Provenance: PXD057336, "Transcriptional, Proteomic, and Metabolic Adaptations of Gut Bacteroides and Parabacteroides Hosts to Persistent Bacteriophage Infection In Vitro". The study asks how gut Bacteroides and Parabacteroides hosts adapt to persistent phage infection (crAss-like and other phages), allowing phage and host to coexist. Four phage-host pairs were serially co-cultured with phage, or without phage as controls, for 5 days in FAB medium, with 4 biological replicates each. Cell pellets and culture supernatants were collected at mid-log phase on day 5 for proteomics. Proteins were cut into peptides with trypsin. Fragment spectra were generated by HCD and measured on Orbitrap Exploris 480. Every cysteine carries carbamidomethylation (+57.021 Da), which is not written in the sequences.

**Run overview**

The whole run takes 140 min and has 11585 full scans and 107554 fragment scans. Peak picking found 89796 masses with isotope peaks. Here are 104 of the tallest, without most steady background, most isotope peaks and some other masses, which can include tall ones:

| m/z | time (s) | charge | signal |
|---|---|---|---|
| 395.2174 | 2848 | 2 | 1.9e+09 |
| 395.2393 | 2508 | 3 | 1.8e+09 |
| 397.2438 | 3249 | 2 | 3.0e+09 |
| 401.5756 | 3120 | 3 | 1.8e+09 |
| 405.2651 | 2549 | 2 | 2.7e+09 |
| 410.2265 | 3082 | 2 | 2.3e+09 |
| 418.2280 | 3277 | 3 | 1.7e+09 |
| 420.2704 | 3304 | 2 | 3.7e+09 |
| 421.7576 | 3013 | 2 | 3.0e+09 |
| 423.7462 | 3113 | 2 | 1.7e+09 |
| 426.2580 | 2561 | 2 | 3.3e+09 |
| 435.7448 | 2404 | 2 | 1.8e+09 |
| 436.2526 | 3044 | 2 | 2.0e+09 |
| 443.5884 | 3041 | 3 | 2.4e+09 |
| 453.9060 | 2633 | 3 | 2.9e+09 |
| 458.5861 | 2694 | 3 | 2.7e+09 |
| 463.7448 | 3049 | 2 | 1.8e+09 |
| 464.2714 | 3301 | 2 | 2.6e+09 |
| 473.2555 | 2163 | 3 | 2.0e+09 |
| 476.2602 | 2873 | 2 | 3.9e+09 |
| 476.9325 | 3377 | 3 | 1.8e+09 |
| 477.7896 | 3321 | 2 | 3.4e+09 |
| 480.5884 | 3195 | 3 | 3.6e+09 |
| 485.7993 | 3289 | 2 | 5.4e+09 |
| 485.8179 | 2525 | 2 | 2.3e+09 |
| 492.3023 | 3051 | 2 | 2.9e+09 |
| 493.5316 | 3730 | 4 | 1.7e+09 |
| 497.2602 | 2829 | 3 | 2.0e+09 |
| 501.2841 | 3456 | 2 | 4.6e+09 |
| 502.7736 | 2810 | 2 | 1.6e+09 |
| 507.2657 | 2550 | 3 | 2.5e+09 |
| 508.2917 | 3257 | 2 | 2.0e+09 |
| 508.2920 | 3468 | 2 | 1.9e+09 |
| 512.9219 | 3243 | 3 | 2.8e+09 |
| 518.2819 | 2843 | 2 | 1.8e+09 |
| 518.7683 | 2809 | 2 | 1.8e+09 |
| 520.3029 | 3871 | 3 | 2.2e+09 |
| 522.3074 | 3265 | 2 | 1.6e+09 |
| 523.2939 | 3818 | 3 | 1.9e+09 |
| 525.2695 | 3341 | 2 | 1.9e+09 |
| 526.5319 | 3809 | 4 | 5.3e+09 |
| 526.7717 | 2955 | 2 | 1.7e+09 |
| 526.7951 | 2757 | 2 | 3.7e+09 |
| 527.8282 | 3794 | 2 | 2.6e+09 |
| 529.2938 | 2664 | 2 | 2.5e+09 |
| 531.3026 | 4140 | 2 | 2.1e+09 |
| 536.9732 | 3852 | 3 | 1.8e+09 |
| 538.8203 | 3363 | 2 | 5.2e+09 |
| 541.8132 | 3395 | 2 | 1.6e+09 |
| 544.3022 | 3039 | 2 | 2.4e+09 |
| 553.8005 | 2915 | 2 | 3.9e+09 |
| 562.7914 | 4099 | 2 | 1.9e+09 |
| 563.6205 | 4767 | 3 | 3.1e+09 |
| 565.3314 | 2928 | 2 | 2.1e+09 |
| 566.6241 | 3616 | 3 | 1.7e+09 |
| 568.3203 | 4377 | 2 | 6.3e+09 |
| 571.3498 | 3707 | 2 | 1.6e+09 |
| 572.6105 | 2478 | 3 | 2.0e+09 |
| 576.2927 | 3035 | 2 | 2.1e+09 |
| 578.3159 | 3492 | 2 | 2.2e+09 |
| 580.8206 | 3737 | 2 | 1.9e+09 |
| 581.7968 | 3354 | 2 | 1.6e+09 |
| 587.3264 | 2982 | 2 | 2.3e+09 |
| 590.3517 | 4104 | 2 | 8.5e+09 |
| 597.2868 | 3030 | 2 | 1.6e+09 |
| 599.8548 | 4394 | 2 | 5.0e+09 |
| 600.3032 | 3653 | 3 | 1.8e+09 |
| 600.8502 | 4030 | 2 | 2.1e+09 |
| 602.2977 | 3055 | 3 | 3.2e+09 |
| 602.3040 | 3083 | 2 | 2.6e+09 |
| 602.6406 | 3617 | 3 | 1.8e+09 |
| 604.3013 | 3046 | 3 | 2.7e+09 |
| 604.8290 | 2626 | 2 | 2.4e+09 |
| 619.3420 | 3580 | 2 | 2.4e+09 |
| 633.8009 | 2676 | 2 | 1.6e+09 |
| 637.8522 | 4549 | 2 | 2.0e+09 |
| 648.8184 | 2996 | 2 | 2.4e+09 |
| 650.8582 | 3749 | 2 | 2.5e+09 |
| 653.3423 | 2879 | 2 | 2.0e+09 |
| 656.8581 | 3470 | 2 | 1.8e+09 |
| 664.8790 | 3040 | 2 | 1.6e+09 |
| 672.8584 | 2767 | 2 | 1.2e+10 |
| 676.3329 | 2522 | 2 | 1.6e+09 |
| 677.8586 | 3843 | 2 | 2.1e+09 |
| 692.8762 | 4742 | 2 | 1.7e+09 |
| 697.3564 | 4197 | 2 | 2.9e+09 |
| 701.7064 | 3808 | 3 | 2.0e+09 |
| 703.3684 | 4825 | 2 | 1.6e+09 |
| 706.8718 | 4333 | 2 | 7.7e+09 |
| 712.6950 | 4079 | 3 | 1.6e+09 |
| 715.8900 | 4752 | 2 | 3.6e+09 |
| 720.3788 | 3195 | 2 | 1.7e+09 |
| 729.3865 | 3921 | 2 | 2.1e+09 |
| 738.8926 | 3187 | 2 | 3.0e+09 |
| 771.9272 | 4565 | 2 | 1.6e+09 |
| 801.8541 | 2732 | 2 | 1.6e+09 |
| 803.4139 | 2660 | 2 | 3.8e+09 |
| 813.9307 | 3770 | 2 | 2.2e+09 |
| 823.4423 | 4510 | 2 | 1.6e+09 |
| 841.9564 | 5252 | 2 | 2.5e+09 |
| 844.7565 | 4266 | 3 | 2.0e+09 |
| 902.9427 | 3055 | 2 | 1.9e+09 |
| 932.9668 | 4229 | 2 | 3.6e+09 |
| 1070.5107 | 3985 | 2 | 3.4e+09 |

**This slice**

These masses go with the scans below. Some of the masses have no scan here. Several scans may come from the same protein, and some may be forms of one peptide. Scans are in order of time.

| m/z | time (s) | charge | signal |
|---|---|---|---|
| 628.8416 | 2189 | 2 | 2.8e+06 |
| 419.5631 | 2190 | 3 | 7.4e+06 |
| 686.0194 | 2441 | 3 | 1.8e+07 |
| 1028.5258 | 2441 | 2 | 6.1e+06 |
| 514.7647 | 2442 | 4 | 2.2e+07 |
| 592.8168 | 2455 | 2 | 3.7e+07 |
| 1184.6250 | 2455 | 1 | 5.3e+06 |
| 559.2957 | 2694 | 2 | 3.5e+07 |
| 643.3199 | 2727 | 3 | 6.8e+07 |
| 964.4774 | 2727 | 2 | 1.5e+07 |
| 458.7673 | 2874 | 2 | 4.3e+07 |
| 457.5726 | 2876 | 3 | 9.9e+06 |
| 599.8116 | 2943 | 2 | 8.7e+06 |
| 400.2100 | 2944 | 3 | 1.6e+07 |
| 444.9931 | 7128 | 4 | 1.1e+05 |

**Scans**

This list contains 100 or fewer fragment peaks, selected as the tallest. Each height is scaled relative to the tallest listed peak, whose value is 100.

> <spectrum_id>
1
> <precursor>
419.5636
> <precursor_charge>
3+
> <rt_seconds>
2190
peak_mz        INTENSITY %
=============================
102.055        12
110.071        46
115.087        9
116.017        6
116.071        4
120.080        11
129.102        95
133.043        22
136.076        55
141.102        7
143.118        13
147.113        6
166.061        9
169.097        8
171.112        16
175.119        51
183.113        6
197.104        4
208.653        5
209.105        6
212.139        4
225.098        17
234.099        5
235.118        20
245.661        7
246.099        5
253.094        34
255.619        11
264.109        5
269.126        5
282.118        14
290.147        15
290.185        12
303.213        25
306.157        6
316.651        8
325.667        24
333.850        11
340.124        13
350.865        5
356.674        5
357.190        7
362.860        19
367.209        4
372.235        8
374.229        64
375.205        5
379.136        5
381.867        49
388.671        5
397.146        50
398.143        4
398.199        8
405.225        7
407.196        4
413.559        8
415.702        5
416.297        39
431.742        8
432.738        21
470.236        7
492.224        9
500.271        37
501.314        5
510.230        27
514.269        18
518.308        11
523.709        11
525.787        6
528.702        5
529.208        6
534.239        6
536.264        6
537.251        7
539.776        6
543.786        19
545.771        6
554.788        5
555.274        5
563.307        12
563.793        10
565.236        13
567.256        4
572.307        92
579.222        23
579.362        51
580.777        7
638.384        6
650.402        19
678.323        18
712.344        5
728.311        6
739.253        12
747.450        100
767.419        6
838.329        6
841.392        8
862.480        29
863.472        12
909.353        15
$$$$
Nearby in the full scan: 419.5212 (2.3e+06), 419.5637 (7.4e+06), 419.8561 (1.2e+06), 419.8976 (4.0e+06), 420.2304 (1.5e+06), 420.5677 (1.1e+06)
Assignments: 747.45 y6 | 374.23 y6++ | 136.08 imm. Y | 175.12 y1 | 579.36 y4 | 397.15 internal GSHD | 381.87 y10+++ | 110.07 imm. H | 416.30 y3 | 500.27 y8++ | 253.09 internal HD | 862.48 y7 | 510.23 b5 | 303.21 y2 | 543.79 y9++ | 650.40 y5 | 362.86 y9+++ | 678.32 b7 | 225.10 internal SH | 171.11 b2 | 282.12 internal GSH | 340.12 internal SHD | 143.12 a2 | 290.19 y4++ | 255.62 b5++ | 333.85 y8+++ | 492.22 b5-H2O | 413.56 parent-H2O+++ | 431.74 y7++ | 841.39 b8 | 169.10 internal PA | 141.10 internal PA-CO | 264.11 internal GSH-H2O | 208.65 y3++ | 197.10 internal SH-CO
First choice: IGSHDPAYLKR
ID confidence: 0.99
Also possible: nothing close

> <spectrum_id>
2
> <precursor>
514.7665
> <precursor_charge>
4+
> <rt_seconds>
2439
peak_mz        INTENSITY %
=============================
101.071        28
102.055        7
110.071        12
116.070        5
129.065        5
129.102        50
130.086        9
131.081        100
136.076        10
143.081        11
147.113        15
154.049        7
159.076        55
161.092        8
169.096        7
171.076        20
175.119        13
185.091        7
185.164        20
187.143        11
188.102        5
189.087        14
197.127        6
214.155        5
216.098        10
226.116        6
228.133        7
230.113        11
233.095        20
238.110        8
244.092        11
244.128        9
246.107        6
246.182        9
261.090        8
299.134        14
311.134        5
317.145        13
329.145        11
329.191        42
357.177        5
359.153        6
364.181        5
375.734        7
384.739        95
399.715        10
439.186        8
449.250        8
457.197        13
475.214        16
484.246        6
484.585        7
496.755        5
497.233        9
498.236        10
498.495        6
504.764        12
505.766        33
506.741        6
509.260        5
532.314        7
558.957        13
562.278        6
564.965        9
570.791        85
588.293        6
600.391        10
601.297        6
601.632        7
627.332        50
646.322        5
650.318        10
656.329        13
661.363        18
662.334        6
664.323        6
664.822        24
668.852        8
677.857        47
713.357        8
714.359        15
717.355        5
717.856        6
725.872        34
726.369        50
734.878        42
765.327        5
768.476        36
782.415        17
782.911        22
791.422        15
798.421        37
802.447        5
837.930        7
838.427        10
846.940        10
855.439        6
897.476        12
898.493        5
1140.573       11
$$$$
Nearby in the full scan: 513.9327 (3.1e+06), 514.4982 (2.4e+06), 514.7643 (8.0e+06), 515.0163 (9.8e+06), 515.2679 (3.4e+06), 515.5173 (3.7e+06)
Assignments: 131.08 a2 | 570.79 y9++ | 159.08 b2 | 627.33 y10++ | 726.37 y12-NH3++ | 129.10 y1-H2O | 677.86 y11++ | 734.88 y12++ | 798.42 y6 | 725.87 y12-H2O++ | 101.07 imm. Q | 782.91 y13-NH3++ | 171.08 internal ST-H2O | 661.36 y5 | 782.42 y13-H2O++ | 475.21 b5 | 147.11 y1 | 791.42 y13++ | 299.13 internal STQ-H2O | 189.09 internal ST | 317.15 internal STQ | 504.76 y8-NH3++ | 110.07 imm. H | 1140.57 y9 | 329.15 b4-H2O | 244.09 internal DQ | 230.11 internal TQ | 846.94 y14-NH3++ | 399.72 y6++ | 216.10 internal NT | 130.09 y1-NH3 | 449.25 y7++ | 668.85 y11-H2O++ | 161.09 internal ST-CO | 532.31 y4 | 228.13 internal IN | 102.06 imm. E | 588.29 b6 | 562.28 y9-NH3++ | 359.15 internal EQT | 246.11 b3 | 188.10 internal NT-CO | 357.18 internal IDQ
First choice: SASTQINTIDQVHEQTRK
ID confidence: 0.99
Also possible: nothing close

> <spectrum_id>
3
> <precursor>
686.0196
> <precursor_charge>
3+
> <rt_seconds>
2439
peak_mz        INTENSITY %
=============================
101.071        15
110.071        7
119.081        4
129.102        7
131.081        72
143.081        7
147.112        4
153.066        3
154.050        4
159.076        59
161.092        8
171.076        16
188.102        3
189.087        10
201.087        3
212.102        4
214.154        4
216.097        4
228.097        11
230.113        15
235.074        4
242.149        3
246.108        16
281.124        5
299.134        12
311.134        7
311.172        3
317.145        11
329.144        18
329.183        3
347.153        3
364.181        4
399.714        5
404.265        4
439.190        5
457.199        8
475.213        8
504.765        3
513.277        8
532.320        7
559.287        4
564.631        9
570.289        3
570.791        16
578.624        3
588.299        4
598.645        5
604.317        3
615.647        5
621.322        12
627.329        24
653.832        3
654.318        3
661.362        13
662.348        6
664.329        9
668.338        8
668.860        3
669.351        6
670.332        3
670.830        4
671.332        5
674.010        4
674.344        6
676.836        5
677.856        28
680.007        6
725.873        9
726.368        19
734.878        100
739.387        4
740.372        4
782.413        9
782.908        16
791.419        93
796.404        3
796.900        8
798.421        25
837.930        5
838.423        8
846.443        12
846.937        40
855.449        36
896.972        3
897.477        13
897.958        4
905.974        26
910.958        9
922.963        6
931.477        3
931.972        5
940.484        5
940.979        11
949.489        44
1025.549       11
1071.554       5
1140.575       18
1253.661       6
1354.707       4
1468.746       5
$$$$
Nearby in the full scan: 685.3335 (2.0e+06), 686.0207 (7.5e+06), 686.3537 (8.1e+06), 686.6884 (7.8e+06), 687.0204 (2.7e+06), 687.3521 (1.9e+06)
Same neutral mass as scan 2, at another charge and at about the same time. Recurring here: scan 2's y6, y6++, y9, y9++, y10++, y11++, y12++ and y13++.
Assignments: 734.88 y12++ | 791.42 y13++ | 131.08 a2 | 159.08 b2 | 949.49 y16++ | 846.94 y14-NH3++ | 855.45 y14++ | 677.86 y11++ | 905.97 y15++ | 798.42 y6 | 627.33 y10++ | 726.37 y12-NH3++ | 1140.58 y9 | 329.14 b4-H2O | 782.91 y13-NH3++ | 246.11 b3 | 171.08 internal ST-H2O | 570.79 y9++ | 101.07 imm. Q | 230.11 internal TQ | 661.36 y5 | 846.44 y14-H2O++ | 299.13 internal STQ-H2O | 1025.55 y8 | 940.98 y16-NH3++ | 228.10 b3-H2O | 317.15 internal STQ | 189.09 internal ST | 782.41 y13-H2O++ | 725.87 y12-H2O++ | 161.09 internal ST-CO | 513.28 y8++ | 475.21 b5 | 457.20 b5-H2O | 532.32 y4 | 110.07 imm. H | 129.10 y1-H2O | 1253.66 y10 | 940.48 y16-H2O++ | 399.71 y6++ | 1468.75 y12 | 588.30 b6 | 216.10 internal NT | 1354.71 y11 | 147.11 y1 | 214.15 internal QI-CO | 212.10 internal TQ-H2O | 404.27 y3 | 570.29 b6-H2O | 504.77 y8-NH3++ | 347.15 b4 | 896.97 y15-H2O++ | 604.32 y15+++ | 311.17 internal INT-H2O | 188.10 internal NT-CO | 242.15 internal QI | 329.18 internal INT
First choice: SASTQINTIDQVHEQTRK
ID confidence: 0.99
Also possible: nothing close

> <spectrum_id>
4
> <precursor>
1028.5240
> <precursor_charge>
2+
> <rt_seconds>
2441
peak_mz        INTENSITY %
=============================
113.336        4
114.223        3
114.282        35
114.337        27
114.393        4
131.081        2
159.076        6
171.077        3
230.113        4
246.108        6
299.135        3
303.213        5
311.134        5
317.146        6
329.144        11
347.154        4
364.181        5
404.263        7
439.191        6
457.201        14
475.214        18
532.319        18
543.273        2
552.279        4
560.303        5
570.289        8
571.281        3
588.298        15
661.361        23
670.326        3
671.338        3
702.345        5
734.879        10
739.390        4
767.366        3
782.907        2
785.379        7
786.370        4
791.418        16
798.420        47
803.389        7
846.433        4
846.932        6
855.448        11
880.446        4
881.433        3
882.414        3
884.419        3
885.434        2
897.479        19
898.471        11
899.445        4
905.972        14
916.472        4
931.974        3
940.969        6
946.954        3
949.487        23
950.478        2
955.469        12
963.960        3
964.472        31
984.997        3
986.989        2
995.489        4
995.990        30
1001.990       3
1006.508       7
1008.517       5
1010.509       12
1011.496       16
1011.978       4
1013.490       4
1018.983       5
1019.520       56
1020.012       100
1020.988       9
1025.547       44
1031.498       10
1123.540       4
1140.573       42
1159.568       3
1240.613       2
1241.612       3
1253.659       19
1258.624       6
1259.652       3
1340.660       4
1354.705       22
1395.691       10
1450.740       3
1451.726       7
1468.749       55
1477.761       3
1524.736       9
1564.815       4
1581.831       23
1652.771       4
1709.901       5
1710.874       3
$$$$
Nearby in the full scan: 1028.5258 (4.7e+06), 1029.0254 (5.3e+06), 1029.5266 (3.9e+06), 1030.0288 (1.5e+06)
The same neutral mass as scan 2, at another charge and at about the same time. Recurring here: scan 2's b5, b6, y4, y5, y6, y9, y12++ and y13++.
Assignments: 1020.01 parent-NH3++ | 1019.52 parent-H2O++ | 1468.75 y12 | 798.42 y6 | 1025.55 y8 | 1140.57 y9 | 949.49 y16++ | 1581.83 y13 | 661.36 y5 | 1354.71 y11 | 1253.66 y10 | 532.32 y4 | 475.21 b5 | 791.42 y13++ | 588.30 b6 | 905.97 y15++ | 457.20 b5-H2O | 955.47 b17++ | 855.45 y14++ | 329.14 b4-H2O | 1031.50 b10 | 734.88 y12++ | 1395.69 b13 | 1524.74 b14 | 570.29 b6-H2O | 404.26 y3 | 803.39 b8 | 785.38 b8-H2O | 1451.73 y12-NH3 | 846.93 y14-NH3++ | 317.15 internal STQ | 940.97 y16-NH3++ | 159.08 b2 | 1258.62 b12 | 246.11 b3 | 303.21 y2 | 1709.90 y14 | 702.35 b7 | 1008.52 y8-NH3 | 560.30 a6 | 916.47 b9 | 1013.49 b10-H2O | 230.11 internal TQ | 899.45 b9-NH3 | 1652.77 b15 | 1123.54 y9-NH3 | 1564.82 y13-NH3 | 347.15 b4 | 1450.74 y12-H2O | 985.00 y17++ | 1241.61 b12-H2O isotope | 299.14 internal STQ-H2O | 946.95 b17-NH3++ | 131.08 a2 | 782.91 y13-NH3++ | 1240.61 b12-H2O
First choice: SASTQINTIDQVHEQTRK
ID confidence: 0.99
Also possible: nothing close

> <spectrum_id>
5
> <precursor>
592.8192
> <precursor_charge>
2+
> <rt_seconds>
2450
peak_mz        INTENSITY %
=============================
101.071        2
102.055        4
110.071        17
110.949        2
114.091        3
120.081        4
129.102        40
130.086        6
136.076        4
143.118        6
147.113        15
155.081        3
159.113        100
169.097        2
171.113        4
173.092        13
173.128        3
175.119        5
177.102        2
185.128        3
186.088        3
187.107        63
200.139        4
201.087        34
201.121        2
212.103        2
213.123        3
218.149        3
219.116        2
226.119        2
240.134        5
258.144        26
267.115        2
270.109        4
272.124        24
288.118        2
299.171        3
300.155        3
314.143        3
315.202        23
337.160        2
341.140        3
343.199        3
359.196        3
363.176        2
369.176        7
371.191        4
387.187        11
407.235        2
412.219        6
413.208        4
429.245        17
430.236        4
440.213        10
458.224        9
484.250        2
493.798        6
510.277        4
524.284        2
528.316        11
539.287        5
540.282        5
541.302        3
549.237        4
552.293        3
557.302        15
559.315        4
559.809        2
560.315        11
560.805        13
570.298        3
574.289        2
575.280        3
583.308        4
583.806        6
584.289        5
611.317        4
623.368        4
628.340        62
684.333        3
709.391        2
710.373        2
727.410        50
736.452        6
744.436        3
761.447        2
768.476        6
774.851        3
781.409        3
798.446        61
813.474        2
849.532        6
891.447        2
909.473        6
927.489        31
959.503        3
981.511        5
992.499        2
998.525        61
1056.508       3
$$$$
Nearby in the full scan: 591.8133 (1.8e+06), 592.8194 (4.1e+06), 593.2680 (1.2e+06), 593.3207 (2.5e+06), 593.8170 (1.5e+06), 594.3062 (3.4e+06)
Assignments: 159.11 a2 | 187.11 b2 | 998.53 y10 | 798.45 y8 | 727.41 y7 | 129.10 y1-H2O | 201.09 internal AE | 927.49 y9 | 258.14 b3 | 272.12 internal AEA | 315.20 y3 | 429.25 y4 | 147.11 y1 | 173.09 internal AE-CO | 387.19 b4 | 440.21 b5-H2O | 458.22 b5 | 369.18 b4-H2O | 583.81 parent-H2O++ | 130.09 y1-NH3 | 412.22 y4-NH3 | 143.12 internal VA-CO | 909.47 y9-H2O | 540.28 y5-NH3 | 240.13 b3-H2O | 539.29 b6-H2O | 171.11 internal VA | 371.19 internal VAEA | 611.32 y6-NH3 | 102.06 imm. E | 200.14 y2-H2O | 218.15 y2 | 299.17 internal VAQ | 300.16 internal VAE | 314.14 internal AQN | 201.12 y2-NH3 | 169.10 b2-H2O | 212.10 internal NP | 101.07 imm. Q
First choice: SVAEAVAQNPAK
ID confidence: 0.99
Also possible: nothing close

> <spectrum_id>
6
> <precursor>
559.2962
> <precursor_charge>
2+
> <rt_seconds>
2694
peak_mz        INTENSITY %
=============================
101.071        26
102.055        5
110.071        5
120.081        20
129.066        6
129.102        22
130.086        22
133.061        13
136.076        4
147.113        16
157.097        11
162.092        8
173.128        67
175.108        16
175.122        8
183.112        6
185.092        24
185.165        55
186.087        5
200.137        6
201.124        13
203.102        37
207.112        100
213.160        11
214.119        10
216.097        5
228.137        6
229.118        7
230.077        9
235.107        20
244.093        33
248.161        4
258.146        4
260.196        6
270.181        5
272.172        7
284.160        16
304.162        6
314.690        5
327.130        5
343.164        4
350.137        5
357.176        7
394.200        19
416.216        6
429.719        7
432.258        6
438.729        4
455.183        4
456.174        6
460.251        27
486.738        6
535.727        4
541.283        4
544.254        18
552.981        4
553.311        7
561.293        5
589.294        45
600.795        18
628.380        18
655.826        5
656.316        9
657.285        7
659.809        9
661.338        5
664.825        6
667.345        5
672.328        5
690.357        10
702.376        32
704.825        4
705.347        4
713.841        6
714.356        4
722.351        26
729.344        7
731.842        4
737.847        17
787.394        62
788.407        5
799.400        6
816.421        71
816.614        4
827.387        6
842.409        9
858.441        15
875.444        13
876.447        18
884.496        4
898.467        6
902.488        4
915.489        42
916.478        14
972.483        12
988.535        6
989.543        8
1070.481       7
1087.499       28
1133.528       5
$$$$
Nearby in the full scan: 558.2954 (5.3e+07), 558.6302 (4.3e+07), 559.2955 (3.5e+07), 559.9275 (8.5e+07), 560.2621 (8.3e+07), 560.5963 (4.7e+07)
Assignments: 816.42 y7 | 589.29 y5 | 915.49 y8 | 203.10 b2 | 702.38 y6 | 460.25 y4 | 185.09 b2-H2O | 175.11 a2 | 284.16 b3-H2O | 175.12 y1 | 272.17 y2 | 357.18 internal NLE | 898.47 y8-NH3 | 799.40 y7-NH3 | 416.22 b4 | 102.06 imm. E
First choice: TTVNLESTPR
ID confidence: 0.99
Also possible: nothing close

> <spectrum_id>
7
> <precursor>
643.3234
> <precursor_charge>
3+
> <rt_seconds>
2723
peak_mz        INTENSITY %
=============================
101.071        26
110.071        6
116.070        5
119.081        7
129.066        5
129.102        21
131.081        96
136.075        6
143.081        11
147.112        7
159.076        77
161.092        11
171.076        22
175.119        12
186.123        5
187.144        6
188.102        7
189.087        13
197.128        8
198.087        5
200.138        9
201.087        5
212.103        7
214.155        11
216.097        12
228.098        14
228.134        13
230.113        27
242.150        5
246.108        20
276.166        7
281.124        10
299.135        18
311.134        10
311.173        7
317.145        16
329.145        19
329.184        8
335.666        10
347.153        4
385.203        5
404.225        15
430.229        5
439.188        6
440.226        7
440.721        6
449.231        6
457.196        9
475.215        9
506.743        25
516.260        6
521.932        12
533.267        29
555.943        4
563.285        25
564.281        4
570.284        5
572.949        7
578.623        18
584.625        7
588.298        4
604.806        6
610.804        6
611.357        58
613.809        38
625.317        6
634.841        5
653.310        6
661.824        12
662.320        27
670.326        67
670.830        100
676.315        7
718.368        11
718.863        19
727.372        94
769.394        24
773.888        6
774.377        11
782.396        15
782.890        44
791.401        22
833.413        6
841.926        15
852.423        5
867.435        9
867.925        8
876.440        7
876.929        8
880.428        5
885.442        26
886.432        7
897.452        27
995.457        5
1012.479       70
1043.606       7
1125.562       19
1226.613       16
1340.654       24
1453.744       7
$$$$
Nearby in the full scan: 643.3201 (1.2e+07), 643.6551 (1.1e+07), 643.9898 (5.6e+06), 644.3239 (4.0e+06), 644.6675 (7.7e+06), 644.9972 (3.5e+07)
Compared with scan 4, this peptide measures about 128.09 Da lighter. The peaks in common include scan 4's b2, b3, b4, b5 and b6. Moved by the same mass: that scan's y4 to 404.23 (y3 here), y5 to 533.27 (y4 here), y6 to 670.33 (y5 here), y8 to 897.45 (y7 here), y9 to 1012.48 (y8 here).
Assignments: 670.83 y11++ | 131.08 a2 | 727.37 y12++ | 159.08 b2 | 1012.48 y8 | 670.33 y5 | 782.89 y13-NH3++ | 613.81 y10++ | 533.27 y4 | 897.45 y7 | 662.32 y11-NH3++ | 230.11 internal TQ | 101.07 imm. Q | 885.44 y15++ | 506.74 y8++ | 563.29 y9++ | 1340.65 y11 | 769.39 y6 | 171.08 internal ST-H2O | 791.40 y13++ | 246.11 b3 | 1125.56 y9 | 329.15 b4-H2O | 718.86 y12-NH3++ | 299.14 internal STQ-H2O | 317.15 internal STQ | 1226.61 y10 | 841.93 y14++ | 404.23 y3 | 782.40 y13-H2O++ | 228.10 b3-H2O | 189.09 internal ST | 228.13 internal IN | 216.10 internal NT | 175.12 y1 | 661.82 y11-H2O++ | 718.37 y12-H2O++ | 214.16 internal QI-CO | 161.09 internal ST-CO | 335.67 y5++ | 200.14 internal IN-CO | 475.22 b5 | 876.93 y15-NH3++ | 329.18 internal INT | 440.23 y7-H2O++ | 311.17 internal INT-H2O | 276.17 y2 | 188.10 internal NT-CO | 876.44 y15-H2O++ | 1453.74 y12 | 212.10 internal TQ-H2O | 604.81 y10-H2O++ | 110.07 imm. H | 440.72 y7-NH3++ | 449.23 y7++ | 833.41 y14-NH3++ | 242.15 internal QI | 385.20 y6++ | 570.28 b6-H2O | 430.23 internal STQI | 198.09 internal NT-H2O | 995.46 y8-NH3 | 880.43 y7-NH3 | 588.30 b6 | 347.15 b4
First choice: SASTQINTIDQVHEQTR
ID confidence: 0.99
Also possible: nothing close

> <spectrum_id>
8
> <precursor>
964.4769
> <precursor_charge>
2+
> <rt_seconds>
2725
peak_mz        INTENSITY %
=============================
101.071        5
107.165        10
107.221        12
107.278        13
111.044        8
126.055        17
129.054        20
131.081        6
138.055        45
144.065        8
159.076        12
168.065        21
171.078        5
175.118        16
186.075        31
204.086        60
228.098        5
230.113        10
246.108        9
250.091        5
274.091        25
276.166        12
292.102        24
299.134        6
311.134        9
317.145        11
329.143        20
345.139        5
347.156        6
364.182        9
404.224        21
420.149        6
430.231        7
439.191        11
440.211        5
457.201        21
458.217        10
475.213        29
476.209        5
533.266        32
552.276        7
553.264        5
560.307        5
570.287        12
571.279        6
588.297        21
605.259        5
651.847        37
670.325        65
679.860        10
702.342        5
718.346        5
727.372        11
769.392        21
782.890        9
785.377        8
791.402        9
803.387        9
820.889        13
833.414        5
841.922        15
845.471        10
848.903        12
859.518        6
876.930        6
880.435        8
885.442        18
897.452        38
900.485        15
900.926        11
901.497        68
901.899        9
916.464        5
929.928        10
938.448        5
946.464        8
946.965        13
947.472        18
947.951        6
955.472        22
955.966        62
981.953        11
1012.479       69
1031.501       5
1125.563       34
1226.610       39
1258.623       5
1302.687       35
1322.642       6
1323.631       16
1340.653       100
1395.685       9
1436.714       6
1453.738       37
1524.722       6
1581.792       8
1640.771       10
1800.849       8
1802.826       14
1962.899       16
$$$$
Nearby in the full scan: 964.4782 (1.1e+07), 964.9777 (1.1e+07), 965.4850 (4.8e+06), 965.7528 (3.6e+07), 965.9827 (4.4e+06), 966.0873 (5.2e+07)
The same neutral mass as scan 7, in a different charge state and at about the same time. Recurring here: scan 7's y9, y10, y11, y12, y12++, y13++, y14++ and y15++.
Assignments: 1340.65 y11 | 1012.48 y8 | 670.33 y5 | 955.97 parent-NH3++ | 1226.61 y10 | 897.45 y7 | 1453.74 y12 | 1125.56 y9 | 533.27 y4 | 475.21 b5 | 955.47 parent-H2O++ | 404.22 y3 | 457.20 b5-H2O | 588.30 b6 | 769.39 y6 | 329.14 b4-H2O | 885.44 y15++ | 175.12 y1 | 1323.63 y11-NH3 | 841.92 y14++ | 159.08 b2 | 570.29 b6-H2O | 276.17 y2 | 727.37 y12++ | 317.15 internal STQ | 230.11 internal TQ | 782.89 y13-NH3++ | 791.40 y13++ | 1395.69 b13 | 246.11 b3 | 803.39 b8 | 785.38 b8-H2O | 1581.79 y13 | 430.23 internal STQI | 876.93 y15-NH3++ | 347.16 b4 | 1524.72 b14 | 131.08 a2 | 1436.71 y12-NH3 | 299.13 internal STQ-H2O | 1322.64 y11-H2O | 702.34 b7 | 101.07 imm. Q | 1031.50 b10 | 1258.62 b12 | 916.46 b9 | 228.10 b3-H2O | 833.41 y14-NH3++
First choice: SASTQINTIDQVHEQTR
ID confidence: 0.99
Also possible: nothing close

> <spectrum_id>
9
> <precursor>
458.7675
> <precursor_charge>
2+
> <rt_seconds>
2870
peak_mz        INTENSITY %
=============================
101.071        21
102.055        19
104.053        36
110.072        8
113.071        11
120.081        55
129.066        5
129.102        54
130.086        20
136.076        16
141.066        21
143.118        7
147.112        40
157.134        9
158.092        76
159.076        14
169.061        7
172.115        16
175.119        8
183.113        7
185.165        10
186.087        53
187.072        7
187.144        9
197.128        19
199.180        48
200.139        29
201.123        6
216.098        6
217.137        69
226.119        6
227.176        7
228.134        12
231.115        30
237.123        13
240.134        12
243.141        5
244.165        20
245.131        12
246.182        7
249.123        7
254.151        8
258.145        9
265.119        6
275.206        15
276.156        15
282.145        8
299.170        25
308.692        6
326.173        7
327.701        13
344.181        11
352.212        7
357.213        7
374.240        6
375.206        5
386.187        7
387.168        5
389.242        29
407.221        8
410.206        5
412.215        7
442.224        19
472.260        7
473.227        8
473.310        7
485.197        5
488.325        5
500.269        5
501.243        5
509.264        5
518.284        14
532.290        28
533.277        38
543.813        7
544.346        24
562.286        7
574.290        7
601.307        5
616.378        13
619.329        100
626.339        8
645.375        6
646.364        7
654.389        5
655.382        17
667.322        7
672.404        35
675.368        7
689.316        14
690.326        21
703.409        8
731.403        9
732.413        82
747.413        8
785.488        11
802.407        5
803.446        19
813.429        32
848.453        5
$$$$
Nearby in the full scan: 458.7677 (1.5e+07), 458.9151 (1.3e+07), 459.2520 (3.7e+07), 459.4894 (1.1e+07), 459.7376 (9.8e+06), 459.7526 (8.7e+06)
Assignments: 217.14 a2 | 129.10 y1-H2O | 147.11 y1 | 104.05 imm. M | 672.40 y6 | 544.35 y5 | 101.07 imm. Q | 130.09 y1-NH3 | 655.38 y6-NH3 | 245.13 b2 | 785.49 y7 | 357.21 y3-NH3 | 473.31 y4 | 246.18 y2 | 374.24 y3
First choice: MLQAVQVK
ID confidence: 0.99
Also possible: nothing close

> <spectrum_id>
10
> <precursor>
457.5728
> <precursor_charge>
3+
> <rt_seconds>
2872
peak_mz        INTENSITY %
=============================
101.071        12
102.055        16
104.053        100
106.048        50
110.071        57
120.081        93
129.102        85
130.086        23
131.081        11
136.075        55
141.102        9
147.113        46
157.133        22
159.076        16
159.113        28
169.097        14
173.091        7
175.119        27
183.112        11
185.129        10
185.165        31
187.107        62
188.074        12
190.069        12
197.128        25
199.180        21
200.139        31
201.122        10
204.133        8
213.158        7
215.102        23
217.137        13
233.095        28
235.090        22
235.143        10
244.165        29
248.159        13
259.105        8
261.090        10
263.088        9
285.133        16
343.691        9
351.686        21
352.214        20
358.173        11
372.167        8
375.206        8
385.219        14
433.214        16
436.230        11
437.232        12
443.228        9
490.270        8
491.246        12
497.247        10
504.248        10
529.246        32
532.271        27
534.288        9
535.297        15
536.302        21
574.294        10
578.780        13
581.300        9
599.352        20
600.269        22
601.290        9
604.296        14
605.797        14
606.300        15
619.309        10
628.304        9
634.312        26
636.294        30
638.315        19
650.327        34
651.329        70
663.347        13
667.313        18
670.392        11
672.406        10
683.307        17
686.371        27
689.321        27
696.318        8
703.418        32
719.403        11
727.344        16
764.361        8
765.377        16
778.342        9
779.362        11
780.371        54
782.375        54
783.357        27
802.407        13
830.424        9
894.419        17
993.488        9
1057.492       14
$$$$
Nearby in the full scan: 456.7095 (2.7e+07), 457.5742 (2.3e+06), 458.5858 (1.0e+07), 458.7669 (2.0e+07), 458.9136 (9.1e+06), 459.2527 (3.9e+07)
Assignments: 120.08 imm. F | 129.10 y1-H2O | 110.07 imm. H | 147.11 y1 | 130.09 y1-NH3 | 600.27 b5 | 599.35 y5 | 683.31 b6-H2O | 285.13 b2 | 385.22 y3 | 248.16 y2 | 670.39 y6 | 372.17 b3
First choice: HFSLDTATIHTK
ID confidence: 0.99
Also possible: nothing close

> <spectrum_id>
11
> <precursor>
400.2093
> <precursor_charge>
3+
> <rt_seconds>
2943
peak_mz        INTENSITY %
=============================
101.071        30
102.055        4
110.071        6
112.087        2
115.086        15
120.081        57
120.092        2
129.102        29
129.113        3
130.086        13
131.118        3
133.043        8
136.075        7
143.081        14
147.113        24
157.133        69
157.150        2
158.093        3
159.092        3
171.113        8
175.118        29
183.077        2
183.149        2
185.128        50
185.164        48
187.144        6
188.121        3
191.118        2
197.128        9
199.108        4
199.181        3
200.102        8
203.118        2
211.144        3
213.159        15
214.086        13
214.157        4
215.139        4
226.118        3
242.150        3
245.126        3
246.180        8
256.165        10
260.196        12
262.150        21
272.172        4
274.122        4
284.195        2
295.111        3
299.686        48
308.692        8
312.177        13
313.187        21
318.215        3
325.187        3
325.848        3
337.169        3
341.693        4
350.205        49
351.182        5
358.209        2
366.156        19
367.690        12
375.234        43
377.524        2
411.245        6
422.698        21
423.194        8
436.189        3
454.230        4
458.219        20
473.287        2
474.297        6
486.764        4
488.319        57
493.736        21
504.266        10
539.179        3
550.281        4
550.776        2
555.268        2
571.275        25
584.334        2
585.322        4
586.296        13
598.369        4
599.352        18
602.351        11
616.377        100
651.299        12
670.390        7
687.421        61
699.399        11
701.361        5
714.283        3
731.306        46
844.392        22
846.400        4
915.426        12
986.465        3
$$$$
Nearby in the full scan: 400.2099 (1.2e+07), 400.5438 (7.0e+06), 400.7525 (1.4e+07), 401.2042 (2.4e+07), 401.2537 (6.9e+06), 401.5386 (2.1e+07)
Assignments: 185.16 a2 | 731.31 y5 | 175.12 y1 | 571.28 y4 | 844.39 y6 | 493.74 y8++ | 422.70 y6++ | 458.22 y7++ | 366.16 y5++ | 213.16 b2 | 312.18 y2 | 915.43 y7 | 256.17 internal LAA | 133.04 imm. C(cam) | 110.07 imm. H | 411.25 y3 | 550.28 y9++ | 714.28 y5-NH3 | 986.47 y8 | 158.09 y1-NH3 | 129.11 imm. R | 284.20 b3 | 112.09 imm. R-NH3
First choice: VLAALCCVHR
ID confidence: 0.99
Also possible: nothing close

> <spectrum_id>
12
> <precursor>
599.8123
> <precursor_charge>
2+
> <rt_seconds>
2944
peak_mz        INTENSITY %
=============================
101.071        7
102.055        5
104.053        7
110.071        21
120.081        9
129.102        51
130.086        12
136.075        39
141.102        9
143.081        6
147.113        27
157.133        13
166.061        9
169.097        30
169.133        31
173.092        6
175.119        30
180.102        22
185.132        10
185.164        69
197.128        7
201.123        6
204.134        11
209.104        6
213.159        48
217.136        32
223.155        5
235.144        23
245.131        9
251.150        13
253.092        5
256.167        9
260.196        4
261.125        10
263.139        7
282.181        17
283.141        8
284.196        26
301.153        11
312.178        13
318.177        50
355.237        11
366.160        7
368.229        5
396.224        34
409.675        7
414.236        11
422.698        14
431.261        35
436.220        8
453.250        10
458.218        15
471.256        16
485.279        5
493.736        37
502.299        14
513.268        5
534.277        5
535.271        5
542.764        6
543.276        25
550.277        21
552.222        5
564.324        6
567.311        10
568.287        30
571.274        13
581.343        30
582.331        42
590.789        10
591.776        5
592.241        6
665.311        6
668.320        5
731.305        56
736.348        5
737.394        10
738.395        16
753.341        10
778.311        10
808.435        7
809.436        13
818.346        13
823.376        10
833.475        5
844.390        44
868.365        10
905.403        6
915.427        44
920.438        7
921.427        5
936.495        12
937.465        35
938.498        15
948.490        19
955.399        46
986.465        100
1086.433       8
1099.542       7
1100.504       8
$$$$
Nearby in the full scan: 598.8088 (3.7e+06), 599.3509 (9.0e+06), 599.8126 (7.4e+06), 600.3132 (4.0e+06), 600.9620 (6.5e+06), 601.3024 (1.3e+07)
The same neutral mass as scan 11, in a different charge state and at about the same time. Recurring here: scan 11's y5++, y6, y6++, y7, y7++, y8, y8++ and y9++.
Assignments: 986.47 y8 | 185.16 a2 | 731.31 y5 | 213.16 b2 | 915.43 y7 | 844.39 y6 | 493.74 y8++ | 175.12 y1 | 284.20 b3 | 110.07 imm. H | 550.28 y9++ | 458.22 y7++ | 422.70 y6++ | 571.27 y4 | 312.18 y2 | 355.24 b4 | 256.17 internal LAA | 1099.54 y9 | 366.16 y5++
First choice: VLAALCCVHR
ID confidence: 0.99
Also possible: nothing close
Probable co-eluting peptide: VYNSALNMCK, charge 2, m/z 600.28; its peaks: 147.11 y1 | 263.14 b2 | 552.22 y4 | 665.31 y5 | 736.35 y6 | 823.38 y7

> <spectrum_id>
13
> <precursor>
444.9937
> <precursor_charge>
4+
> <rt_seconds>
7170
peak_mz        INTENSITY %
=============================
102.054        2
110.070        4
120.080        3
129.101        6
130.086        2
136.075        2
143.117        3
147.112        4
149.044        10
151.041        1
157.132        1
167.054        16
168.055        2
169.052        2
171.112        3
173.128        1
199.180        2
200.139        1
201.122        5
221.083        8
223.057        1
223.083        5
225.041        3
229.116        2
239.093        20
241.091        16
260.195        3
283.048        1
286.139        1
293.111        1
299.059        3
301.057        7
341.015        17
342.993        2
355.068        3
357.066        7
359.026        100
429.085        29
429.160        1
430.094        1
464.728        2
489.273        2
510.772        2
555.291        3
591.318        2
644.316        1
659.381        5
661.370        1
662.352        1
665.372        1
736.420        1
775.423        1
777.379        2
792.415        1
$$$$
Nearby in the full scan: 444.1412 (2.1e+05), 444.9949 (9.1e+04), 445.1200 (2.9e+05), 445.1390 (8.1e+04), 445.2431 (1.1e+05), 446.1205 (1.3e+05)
Assignments: none made
First choice: none found

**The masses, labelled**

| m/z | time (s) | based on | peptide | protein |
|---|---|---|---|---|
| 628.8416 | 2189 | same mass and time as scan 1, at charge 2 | IGSHDPAYLKR | RNA-directed DNA polymerase (A0A6N2VBM0) |
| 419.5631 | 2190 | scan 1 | IGSHDPAYLKR | RNA-directed DNA polymerase (A0A6N2VBM0) |
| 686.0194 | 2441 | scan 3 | SASTQINTIDQVHEQTRK | gldL |
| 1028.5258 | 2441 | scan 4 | SASTQINTIDQVHEQTRK | gldL |
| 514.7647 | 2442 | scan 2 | SASTQINTIDQVHEQTRK | gldL |
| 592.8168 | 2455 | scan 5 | SVAEAVAQNPAK | dnaA |
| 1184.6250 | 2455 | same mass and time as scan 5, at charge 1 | SVAEAVAQNPAK | dnaA |
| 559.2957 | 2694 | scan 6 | TTVNLESTPR | dnaA |
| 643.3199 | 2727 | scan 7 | SASTQINTIDQVHEQTR | gldL |
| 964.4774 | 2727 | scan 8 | SASTQINTIDQVHEQTR | gldL |
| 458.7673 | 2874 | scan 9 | MLQAVQVK | gldL |
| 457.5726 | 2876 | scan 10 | HFSLDTATIHTK | dnaA |
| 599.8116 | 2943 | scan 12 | VLAALCCVHR | RNA-directed DNA polymerase (A0A6N2VBM0) |
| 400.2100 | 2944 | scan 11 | VLAALCCVHR | RNA-directed DNA polymerase (A0A6N2VBM0) |
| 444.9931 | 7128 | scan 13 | unknown | - |

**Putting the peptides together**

- Scans 1, 11 and 12: 2 peptides of RNA-directed DNA polymerase (BILFYP9_00111, A0A6N2VBM0, Bacteroides intestinalis). These scans cover residues 197-206 and 331-341 of its 373 residues.
- Scans 2, 3, 4, 7, 8 and 9: 3 peptides of Gliding motility protein GldL (gldL, A0A412Y7R4, Bacteroides intestinalis). These scans cover residues 197-214 and 229-236 of its 236 residues.
- Scans 5, 6 and 10: 3 peptides of Chromosomal replication initiator protein DnaA (dnaA, A0A415MX03, Bacteroides intestinalis). These scans cover residues 90-99, 144-155 and 379-390 of its 462 residues.